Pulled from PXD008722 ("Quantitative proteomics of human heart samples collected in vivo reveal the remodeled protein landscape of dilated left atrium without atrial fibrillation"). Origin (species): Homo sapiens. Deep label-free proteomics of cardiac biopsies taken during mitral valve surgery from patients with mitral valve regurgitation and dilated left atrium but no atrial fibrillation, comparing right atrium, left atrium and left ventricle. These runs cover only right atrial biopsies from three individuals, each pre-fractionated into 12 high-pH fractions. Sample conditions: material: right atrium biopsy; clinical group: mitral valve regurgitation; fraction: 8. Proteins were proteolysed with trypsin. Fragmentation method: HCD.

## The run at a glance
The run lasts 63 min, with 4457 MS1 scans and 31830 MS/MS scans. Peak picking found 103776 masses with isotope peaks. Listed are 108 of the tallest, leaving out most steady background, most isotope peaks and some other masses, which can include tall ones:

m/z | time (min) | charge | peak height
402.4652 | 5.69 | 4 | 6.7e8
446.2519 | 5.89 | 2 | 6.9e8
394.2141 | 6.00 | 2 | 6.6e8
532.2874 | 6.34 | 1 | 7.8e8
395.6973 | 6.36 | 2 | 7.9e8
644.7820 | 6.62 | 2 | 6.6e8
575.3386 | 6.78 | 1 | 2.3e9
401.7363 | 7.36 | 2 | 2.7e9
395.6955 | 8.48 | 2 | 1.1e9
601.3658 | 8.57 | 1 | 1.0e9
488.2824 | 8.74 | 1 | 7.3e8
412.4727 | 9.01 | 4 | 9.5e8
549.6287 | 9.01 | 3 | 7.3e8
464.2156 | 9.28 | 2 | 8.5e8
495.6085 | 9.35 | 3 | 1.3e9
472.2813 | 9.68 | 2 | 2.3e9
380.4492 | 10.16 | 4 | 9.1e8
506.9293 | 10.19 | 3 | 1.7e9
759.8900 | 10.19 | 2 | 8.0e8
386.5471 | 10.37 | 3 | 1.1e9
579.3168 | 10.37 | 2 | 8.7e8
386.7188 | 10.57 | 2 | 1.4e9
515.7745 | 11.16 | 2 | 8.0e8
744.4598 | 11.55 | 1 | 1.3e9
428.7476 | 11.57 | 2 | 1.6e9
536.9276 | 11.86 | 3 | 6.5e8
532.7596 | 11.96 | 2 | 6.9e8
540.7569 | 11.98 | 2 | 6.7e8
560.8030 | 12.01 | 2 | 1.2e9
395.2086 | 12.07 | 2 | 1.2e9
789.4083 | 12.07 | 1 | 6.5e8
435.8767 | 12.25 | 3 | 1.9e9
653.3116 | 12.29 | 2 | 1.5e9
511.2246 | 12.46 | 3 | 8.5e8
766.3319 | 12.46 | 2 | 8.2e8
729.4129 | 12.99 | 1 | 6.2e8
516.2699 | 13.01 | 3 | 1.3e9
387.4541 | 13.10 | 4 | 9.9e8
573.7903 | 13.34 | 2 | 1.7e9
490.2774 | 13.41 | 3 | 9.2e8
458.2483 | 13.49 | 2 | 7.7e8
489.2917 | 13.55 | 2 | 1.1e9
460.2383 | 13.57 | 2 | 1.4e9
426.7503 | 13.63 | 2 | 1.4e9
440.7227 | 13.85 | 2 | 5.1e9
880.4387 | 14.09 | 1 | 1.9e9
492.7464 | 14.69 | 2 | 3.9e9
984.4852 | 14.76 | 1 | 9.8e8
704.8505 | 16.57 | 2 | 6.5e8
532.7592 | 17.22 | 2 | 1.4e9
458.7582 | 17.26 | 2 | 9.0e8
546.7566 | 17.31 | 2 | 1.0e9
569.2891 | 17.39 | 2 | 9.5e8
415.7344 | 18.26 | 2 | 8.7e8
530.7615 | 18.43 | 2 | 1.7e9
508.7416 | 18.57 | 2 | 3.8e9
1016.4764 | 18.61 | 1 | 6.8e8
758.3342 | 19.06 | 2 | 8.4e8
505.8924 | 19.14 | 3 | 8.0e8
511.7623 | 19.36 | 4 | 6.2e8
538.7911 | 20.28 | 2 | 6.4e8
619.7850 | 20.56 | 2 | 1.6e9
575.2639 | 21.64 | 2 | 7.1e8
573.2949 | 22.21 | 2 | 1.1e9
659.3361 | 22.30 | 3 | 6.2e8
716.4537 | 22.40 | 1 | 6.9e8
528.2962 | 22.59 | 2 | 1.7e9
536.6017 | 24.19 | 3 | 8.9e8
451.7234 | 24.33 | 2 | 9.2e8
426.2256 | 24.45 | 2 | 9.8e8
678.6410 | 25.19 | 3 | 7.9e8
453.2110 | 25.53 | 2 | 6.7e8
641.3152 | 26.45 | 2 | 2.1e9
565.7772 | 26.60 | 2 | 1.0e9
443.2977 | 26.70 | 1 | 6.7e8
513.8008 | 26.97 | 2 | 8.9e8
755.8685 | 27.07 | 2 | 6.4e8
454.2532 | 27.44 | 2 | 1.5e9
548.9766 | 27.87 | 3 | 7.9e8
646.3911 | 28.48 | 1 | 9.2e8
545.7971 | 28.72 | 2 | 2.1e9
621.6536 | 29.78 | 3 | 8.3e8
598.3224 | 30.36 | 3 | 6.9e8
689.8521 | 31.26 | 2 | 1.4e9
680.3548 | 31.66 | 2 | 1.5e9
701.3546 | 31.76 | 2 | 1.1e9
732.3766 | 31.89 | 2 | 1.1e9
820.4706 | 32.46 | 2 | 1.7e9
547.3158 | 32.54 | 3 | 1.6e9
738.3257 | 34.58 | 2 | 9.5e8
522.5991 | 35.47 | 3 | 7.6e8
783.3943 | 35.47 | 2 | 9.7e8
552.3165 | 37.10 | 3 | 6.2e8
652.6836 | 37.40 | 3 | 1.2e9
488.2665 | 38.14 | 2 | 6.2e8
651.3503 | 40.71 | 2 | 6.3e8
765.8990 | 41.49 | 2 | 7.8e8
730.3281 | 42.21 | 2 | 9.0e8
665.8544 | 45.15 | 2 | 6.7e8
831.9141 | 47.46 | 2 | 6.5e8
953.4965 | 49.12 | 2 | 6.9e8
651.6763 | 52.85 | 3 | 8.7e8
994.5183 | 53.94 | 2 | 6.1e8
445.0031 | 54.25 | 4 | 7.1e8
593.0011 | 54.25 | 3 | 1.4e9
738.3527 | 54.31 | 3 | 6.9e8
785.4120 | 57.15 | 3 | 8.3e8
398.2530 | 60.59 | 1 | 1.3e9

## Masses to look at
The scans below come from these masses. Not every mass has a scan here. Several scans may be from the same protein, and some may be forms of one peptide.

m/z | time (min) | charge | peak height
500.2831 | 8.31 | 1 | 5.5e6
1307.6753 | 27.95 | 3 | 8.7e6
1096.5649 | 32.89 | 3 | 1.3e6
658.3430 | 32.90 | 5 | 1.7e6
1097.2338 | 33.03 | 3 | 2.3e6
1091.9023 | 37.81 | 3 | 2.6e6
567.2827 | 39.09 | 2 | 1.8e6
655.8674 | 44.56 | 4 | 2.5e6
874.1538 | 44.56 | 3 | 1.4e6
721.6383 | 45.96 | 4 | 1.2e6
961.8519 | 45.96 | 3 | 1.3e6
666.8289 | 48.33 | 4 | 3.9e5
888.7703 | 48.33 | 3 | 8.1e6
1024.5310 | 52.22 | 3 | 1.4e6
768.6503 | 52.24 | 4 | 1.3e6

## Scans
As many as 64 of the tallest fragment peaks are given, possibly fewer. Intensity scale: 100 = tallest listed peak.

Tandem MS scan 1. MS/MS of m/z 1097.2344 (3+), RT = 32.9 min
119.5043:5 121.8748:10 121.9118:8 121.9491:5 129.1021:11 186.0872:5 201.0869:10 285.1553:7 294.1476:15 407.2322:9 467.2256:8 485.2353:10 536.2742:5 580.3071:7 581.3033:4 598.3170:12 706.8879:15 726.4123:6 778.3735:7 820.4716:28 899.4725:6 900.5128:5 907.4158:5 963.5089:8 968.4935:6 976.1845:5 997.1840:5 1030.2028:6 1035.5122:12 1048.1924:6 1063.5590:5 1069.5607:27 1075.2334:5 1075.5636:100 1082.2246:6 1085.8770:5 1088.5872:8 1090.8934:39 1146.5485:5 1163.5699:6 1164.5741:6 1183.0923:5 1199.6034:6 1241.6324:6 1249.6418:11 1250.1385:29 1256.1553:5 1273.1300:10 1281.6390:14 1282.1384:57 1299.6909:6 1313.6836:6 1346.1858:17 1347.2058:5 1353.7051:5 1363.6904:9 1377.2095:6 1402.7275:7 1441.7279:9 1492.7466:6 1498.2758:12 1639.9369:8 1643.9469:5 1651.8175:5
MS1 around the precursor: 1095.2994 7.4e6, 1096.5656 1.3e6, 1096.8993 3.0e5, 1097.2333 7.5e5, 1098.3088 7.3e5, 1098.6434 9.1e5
Possible sequences: {"EAVGQLKPTGKEDTQTLQ[+0.9840]SLQKENQELM[+15.9949]K via the M+1 peak": "50%", "EAVGQLKPTGKEDTQ[+0.9840]TLQSLQKENQELM[+15.9949]K via the M+1 peak": "35%"}
From: Nestin (NES, P48681)
Assignments (top candidate): 294.1476 -> y2, 407.2322 -> y3, 536.2742 -> y4, 778.3735 -> y6, 907.4158 -> y7, 1035.5122 -> y8, 1163.5699 -> y9, 1363.6904 -> y11, 1492.7466 -> y12, 968.4935 -> y16^2+, 1183.0923 -> y20^2+, 1282.1384 -> y22^2+, 1346.1858 -> y23^2+, 1402.7275 -> y24^2+, 997.1840 -> y26^3+, 1030.2028 -> y27^3+, 201.0869 -> b2, 485.2353 -> b5, 598.3170 -> b6, 726.4123 -> b7, 1353.7051 -> b13, 963.5089 -> b18^2+, 1063.5590 -> b20^2+, 1256.1553 -> b23^2+, 1377.2095 -> b25^2+, 1441.7279 -> b26^2+, 1498.2758 -> b27^2+, 129.1021 -> y1-18, 1146.5485 -> y9-17, 1299.6909 -> y11-64, 1250.1385 -> y22-64^2+, 1273.1300 -> y22-18^2+, 467.2256 -> b5-18, 580.3071 -> b6-18, 581.3033 -> b6-17, 1075.5636 -> prec-64^3+, 1090.8934 -> prec-18^3+, 186.0872 -> internal GQ, 285.1553 -> internal VGQ, 1164.5741 -> y9 isotope

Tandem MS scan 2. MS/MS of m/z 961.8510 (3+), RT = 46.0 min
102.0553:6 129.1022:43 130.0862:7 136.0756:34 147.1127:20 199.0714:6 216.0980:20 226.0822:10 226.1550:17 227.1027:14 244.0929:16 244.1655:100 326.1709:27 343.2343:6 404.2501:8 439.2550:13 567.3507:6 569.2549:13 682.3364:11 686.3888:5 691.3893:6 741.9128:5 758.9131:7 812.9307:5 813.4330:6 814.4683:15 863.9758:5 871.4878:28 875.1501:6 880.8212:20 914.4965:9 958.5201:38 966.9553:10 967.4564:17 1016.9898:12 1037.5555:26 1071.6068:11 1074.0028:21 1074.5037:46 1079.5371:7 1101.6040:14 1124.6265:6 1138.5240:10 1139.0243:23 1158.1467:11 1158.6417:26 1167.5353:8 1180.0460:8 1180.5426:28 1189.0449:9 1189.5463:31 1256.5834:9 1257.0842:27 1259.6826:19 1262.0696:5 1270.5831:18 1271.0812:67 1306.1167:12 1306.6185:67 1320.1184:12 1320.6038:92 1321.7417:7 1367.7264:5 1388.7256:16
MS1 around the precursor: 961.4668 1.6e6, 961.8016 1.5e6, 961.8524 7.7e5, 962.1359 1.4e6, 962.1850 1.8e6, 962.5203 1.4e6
Possible sequences: {"NEPEVIKPYSPLKETSLSGPEALSAVK": "99%"}
From: Cardiomyopathy-associated protein 5 (CMYA5, Q8N3K9)
Assignments: 147.1127 -> y1, 404.2501 -> y4, 814.4683 -> y8, 871.4878 -> y9, 958.5201 -> y10, 1071.6068 -> y11, 1158.6417 -> y12, 1259.6826 -> y13, 1388.7256 -> y14, 758.9131 -> y15^2+, 863.9758 -> y17^2+, 1037.5555 -> y20^2+, 1101.6040 -> y21^2+, 1158.1467 -> y22^2+, 880.8212 -> y25^3+, 244.0929 -> b2, 569.2549 -> b5, 682.3364 -> b6, 1367.7264 -> b12, 812.9307 -> b14^2+, 129.1022 -> y1-18, 130.0862 -> y1-17, 226.0822 -> b2-18, 216.0980 -> a2, 326.1709 -> internal PEV, 439.2550 -> internal PEVI, 567.3507 -> internal PEVIK, 686.3888 -> internal PYSPLK, 102.0553 -> imm(E), 136.0756 -> imm(Y), 813.4330 -> b14^2+ isotope

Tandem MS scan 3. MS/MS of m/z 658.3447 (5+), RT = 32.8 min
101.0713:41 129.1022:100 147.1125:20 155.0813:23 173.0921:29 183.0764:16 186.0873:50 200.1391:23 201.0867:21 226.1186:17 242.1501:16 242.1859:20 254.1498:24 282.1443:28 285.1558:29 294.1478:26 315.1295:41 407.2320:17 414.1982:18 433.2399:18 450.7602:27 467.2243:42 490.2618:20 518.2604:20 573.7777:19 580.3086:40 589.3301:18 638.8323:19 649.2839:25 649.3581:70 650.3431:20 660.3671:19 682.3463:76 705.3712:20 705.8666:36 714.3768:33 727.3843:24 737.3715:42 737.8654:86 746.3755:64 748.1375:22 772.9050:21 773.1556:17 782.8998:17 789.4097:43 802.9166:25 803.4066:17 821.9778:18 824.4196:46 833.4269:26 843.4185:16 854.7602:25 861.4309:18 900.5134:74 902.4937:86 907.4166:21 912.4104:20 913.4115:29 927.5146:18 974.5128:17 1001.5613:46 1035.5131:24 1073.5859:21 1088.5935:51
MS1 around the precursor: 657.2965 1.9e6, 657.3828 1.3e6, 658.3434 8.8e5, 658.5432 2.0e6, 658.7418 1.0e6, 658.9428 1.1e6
Possible sequences: {"EAVGQLKPTGKEDTQTLQSLQKENQELM[+15.9949]K": "90%"}
From: Nestin (NES, P48681)
Assignments: 147.1125 -> y1, 294.1478 -> y2, 407.2320 -> y3, 907.4166 -> y7, 1035.5131 -> y8, 518.2604 -> y8^2+, 638.8323 -> y10^2+, 682.3463 -> y11^2+, 746.3755 -> y12^2+, 802.9166 -> y13^2+, 854.7602 -> y22^3+, 201.0867 -> b2, 129.1022 -> y1-18, 714.3768 -> y6-64, 843.4185 -> y7-64, 573.7777 -> y9-17^2+, 650.3431 -> y11-64^2+, 737.3715 -> y12-18^2+, 737.8654 -> y12-17^2+, 183.0764 -> b2-18, 282.1443 -> b3-18, 467.2243 -> b5-18, 580.3086 -> b6-18, 782.8998 -> b15-18^2+, 833.4269 -> b16-18^2+, 173.0921 -> a2, 285.1558 -> internal VGQ, 101.0713 -> imm(Q)

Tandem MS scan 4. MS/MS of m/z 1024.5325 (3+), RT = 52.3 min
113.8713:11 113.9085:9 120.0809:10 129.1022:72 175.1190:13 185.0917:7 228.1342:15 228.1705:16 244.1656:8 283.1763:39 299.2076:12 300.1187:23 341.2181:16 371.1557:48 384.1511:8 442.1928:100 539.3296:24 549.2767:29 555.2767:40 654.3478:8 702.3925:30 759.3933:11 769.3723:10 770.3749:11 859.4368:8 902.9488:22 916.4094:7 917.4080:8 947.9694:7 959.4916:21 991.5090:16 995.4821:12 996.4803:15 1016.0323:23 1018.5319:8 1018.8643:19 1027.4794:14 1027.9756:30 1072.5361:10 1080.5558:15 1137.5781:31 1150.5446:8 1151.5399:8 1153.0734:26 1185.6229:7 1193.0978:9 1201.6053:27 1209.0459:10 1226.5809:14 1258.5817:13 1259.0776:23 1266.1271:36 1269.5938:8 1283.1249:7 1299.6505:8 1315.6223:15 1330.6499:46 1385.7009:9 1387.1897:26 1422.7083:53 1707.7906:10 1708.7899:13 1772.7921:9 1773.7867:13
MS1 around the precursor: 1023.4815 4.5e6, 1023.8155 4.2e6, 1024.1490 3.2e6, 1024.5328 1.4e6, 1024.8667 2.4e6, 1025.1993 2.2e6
Possible sequences: {"VKALEEQNELLSAELGGLRAQSADTSWR": "99%"}
From: Nestin (NES, P48681)
Assignments: 175.1190 -> y1, 549.2767 -> y4, 759.3933 -> y14^2+, 859.4368 -> y16^2+, 902.9488 -> y17^2+, 959.4916 -> y18^2+, 1016.0323 -> y19^2+, 1080.5558 -> y20^2+, 1137.5781 -> y21^2+, 1201.6053 -> y22^2+, 1266.1271 -> y23^2+, 1330.6499 -> y24^2+, 1387.1897 -> y25^2+, 1422.7083 -> y26^2+, 991.5090 -> y27^3+, 228.1705 -> b2, 299.2076 -> b3, 1193.0978 -> y22-17^2+, 1018.5319 -> prec-18^3+, 228.1342 -> internal LGG, 341.2181 -> internal LGGL, 1018.8643 -> prec-18^3+ isotope

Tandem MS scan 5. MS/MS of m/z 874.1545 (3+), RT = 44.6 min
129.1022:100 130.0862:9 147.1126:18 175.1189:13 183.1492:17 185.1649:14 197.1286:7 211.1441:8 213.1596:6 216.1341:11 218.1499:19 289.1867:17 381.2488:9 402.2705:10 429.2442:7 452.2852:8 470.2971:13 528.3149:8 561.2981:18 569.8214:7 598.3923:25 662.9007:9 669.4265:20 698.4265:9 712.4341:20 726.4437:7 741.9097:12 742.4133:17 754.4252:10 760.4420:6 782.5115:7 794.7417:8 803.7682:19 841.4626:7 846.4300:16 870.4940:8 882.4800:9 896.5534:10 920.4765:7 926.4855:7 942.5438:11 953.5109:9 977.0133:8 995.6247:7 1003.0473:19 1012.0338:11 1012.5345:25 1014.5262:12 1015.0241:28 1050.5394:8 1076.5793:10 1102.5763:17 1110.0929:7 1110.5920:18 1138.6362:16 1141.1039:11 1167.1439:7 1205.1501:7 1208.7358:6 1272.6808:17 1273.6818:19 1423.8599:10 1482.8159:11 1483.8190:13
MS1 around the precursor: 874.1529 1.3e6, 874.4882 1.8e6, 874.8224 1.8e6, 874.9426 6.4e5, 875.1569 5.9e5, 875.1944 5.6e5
Possible sequences: {"VLKEFHQAGKPIGLC[+57.0215]C[+57.0215]IAPVLAAK": "99%"}
From: Glutamine amidotransferase-like class 1 domain-containing protein 3, mitochondrial (GATD3, P0DPI2)
Assignments: 147.1126 -> y1, 218.1499 -> y2, 289.1867 -> y3, 402.2705 -> y4, 598.3923 -> y6, 669.4265 -> y7, 782.5115 -> y8, 942.5438 -> y9, 1102.5763 -> y10, 1272.6808 -> y12, 1482.8159 -> y14, 741.9097 -> y14^2+, 213.1596 -> b2, 470.2971 -> b4, 754.4252 -> b6, 882.4800 -> b7, 953.5109 -> b8, 1138.6362 -> b10, 569.8214 -> b10^2+, 1012.0338 -> b18^2+, 1110.0929 -> b20^2+, 129.1022 -> y1-18, 130.0862 -> y1-17, 452.2852 -> b4-18, 185.1649 -> a2, 381.2488 -> internal PIGL, 742.4133 -> y14^2+ isotope, 1012.5345 -> b18^2+ isotope, 1273.6818 -> y12 isotope, 1483.8190 -> y14 isotope

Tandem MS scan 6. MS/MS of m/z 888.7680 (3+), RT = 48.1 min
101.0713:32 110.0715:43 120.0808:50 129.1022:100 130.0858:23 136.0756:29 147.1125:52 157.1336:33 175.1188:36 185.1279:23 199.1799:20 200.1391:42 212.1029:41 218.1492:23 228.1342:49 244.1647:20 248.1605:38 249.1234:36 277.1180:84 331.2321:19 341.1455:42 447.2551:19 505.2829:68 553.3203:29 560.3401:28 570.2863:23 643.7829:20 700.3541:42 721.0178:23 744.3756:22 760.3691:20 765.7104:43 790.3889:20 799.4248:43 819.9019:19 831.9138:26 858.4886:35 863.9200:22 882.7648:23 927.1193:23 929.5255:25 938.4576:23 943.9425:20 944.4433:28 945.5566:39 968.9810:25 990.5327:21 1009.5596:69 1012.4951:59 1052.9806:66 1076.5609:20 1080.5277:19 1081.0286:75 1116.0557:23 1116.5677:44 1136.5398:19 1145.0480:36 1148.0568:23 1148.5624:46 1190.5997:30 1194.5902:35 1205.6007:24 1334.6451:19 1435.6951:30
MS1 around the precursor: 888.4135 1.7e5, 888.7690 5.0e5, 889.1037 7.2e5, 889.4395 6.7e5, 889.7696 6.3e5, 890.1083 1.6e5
Possible sequences: {"FEVQHSEGYRQISALEDDLAQTK": "99%"}
From: Nuclear distribution protein nudE homolog 1 (NDE1, Q9NXR1)
Assignments: 147.1125 -> y1, 248.1605 -> y2, 447.2551 -> y4, 560.3401 -> y5, 790.3889 -> y7, 968.9810 -> y17^2+, 1012.4951 -> y18^2+, 1081.0286 -> y19^2+, 1194.5902 -> y21^2+, 277.1180 -> b2, 1052.9806 -> b18^2+, 1145.0480 -> b20^2+, 129.1022 -> y1-18, 130.0858 -> y1-17, 249.1234 -> a2, 882.7648 -> prec-18^3+, 101.0713 -> imm(Q), 110.0715 -> imm(H), 120.0808 -> imm(F), 136.0756 -> imm(Y)

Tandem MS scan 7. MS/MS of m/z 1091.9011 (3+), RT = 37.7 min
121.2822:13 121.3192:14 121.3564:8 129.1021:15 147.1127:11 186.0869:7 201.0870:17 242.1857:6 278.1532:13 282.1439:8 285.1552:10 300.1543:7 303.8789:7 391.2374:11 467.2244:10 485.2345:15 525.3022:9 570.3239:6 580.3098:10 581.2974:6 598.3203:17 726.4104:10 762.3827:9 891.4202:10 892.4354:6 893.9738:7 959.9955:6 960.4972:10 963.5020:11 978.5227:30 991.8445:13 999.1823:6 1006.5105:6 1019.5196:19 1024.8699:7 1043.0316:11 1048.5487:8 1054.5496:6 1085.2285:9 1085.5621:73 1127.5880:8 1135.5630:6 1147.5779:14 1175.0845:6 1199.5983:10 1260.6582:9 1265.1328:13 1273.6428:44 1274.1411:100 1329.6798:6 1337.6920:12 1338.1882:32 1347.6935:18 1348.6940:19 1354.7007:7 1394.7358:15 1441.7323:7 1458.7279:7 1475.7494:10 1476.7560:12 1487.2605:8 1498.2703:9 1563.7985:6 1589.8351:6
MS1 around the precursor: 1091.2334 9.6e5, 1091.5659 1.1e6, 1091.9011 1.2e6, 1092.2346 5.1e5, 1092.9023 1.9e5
Possible sequences: {"EAVGQLKPTGKEDTQ[+0.9840]TLQSLQKENQELMK via the M+1 peak": "50%", "EAVGQLKPTGKEDTQTLQ[+0.9840]SLQKENQELMK via the M+1 peak": "25%", "EAVGQLKPTGKEDTQTLQSLQKENQELMK via the M+2 peak": "15%"}
From: Nestin (NES, P48681)
Assignments (top candidate): 147.1127 -> y1, 278.1532 -> y2, 391.2374 -> y3, 762.3827 -> y6, 891.4202 -> y7, 1019.5196 -> y8, 1147.5779 -> y9, 1260.6582 -> y10, 1347.6935 -> y11, 1475.7494 -> y12, 960.4972 -> y16^2+, 1175.0845 -> y20^2+, 1274.1411 -> y22^2+, 1338.1882 -> y23^2+, 1394.7358 -> y24^2+, 1458.7279 -> y25^2+, 1487.2605 -> y26^2+, 991.8445 -> y26^3+, 1024.8699 -> y27^3+, 1048.5487 -> y28^3+, 201.0870 -> b2, 300.1543 -> b3, 485.2345 -> b5, 598.3203 -> b6, 726.4104 -> b7, 963.5020 -> b18^2+, 1127.5880 -> b21^2+, 1441.7323 -> b26^2+, 1498.2703 -> b27^2+, 1563.7985 -> b28^2+, 129.1021 -> y1-18, 1329.6798 -> y11-18, 1265.1328 -> y22-18^2+, 282.1439 -> b3-18, 467.2244 -> b5-18, 580.3098 -> b6-18, 581.2974 -> b6-17, 1054.5496 -> b20-18^2+, 570.3239 -> a6, 1085.5621 -> prec-18^3+, 186.0869 -> internal GQ, 242.1857 -> internal LK, 285.1552 -> internal VGQ, 1348.6940 -> y11 isotope, 1476.7560 -> y12 isotope

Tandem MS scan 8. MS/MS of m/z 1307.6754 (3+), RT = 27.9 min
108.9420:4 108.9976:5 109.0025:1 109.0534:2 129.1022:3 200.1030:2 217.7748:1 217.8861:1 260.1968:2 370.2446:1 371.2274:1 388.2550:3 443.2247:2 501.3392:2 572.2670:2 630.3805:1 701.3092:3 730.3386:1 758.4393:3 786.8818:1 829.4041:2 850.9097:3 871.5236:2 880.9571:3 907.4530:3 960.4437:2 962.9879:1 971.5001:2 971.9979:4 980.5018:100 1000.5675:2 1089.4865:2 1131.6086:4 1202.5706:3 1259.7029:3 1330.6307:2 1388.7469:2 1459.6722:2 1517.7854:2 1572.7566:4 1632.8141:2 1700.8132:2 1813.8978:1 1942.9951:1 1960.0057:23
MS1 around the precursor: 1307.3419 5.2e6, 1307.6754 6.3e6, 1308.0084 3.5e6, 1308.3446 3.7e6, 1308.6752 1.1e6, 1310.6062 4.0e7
Possible sequences: {"M[+15.9949]SEFRIHHDVNELLSLLRVHGGDGAEVYIDLLQK via the M+1 peak": "35%"}
Assignments: 388.2550 -> y3, 501.3392 -> y4, 129.1022 -> y1-18, 370.2446 -> y3-18, 371.2274 -> y3-17

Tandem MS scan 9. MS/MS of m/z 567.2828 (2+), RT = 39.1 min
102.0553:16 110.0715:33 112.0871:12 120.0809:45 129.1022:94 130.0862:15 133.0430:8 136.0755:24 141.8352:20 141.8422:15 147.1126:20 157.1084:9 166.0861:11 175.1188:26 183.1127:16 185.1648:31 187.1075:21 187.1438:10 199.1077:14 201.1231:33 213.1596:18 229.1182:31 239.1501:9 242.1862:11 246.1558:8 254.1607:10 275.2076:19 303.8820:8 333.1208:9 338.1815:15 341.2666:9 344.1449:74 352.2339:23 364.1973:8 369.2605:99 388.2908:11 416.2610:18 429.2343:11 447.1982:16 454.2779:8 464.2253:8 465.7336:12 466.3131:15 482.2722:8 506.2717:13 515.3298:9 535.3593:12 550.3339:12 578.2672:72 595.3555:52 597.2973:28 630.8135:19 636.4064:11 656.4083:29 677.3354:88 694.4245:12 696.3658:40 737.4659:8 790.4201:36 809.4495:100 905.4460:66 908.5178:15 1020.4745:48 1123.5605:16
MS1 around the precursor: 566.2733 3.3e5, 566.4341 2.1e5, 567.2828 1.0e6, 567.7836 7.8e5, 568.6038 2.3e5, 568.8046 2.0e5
Possible sequences: {"LDDLVNW[+31.9898]AR": "90%"}
From: NADH dehydrogenase [ubiquinone] iron-sulfur protein 7, mitochondrial (NDUFS7, O75251)
Assignments: 175.1188 -> y1, 246.1558 -> y2, 464.2253 -> y3, 578.2672 -> y4, 677.3354 -> y5, 790.4201 -> y6, 905.4460 -> y7, 1020.4745 -> y8, 229.1182 -> b2, 344.1449 -> b3, 157.1084 -> y1-18, 447.1982 -> y3-17, 201.1231 -> a2, 112.0871 -> imm(R-17)

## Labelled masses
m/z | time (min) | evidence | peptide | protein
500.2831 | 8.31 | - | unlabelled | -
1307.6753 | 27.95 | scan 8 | M[+15.9949]SEFRIHHDVNELLSLLRVHGGDGAEVYIDLLQK via the M+1 peak (only a guess) | -
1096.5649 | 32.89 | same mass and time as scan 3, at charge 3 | EAVGQLKPTGKEDTQTLQSLQKENQELM[+15.9949]K | NES
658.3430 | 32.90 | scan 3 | EAVGQLKPTGKEDTQTLQSLQKENQELM[+15.9949]K | NES
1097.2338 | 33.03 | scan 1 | EAVGQLKPTGKEDTQTLQ[+0.9840]SLQKENQELM[+15.9949]K via the M+1 peak (uncertain) | NES
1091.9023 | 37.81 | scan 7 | EAVGQLKPTGKEDTQ[+0.9840]TLQSLQKENQELMK via the M+1 peak (uncertain) | NES
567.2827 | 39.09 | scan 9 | LDDLVNW[+31.9898]AR | NDUFS7
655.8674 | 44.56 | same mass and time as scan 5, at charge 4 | VLKEFHQAGKPIGLC[+57.0215]C[+57.0215]IAPVLAAK | GATD3
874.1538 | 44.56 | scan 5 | VLKEFHQAGKPIGLC[+57.0215]C[+57.0215]IAPVLAAK | GATD3
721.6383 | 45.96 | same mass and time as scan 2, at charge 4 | NEPEVIKPYSPLKETSLSGPEALSAVK | CMYA5
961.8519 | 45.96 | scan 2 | NEPEVIKPYSPLKETSLSGPEALSAVK | CMYA5
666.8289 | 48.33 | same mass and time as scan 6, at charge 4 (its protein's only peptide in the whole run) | FEVQHSEGYRQISALEDDLAQTK | NDE1 (rests on one peptide)
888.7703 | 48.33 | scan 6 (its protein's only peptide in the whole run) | FEVQHSEGYRQISALEDDLAQTK | NDE1 (rests on one peptide)
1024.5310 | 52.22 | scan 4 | VKALEEQNELLSAELGGLRAQSADTSWR | NES
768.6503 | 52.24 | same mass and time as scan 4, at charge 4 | VKALEEQNELLSAELGGLRAQSADTSWR | NES

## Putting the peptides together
- Scans 1, 3, 4 and 7: 2 peptides of Nestin (NES, P48681). These scans cover residues 26-53 and 609-637 of its 1621 residues.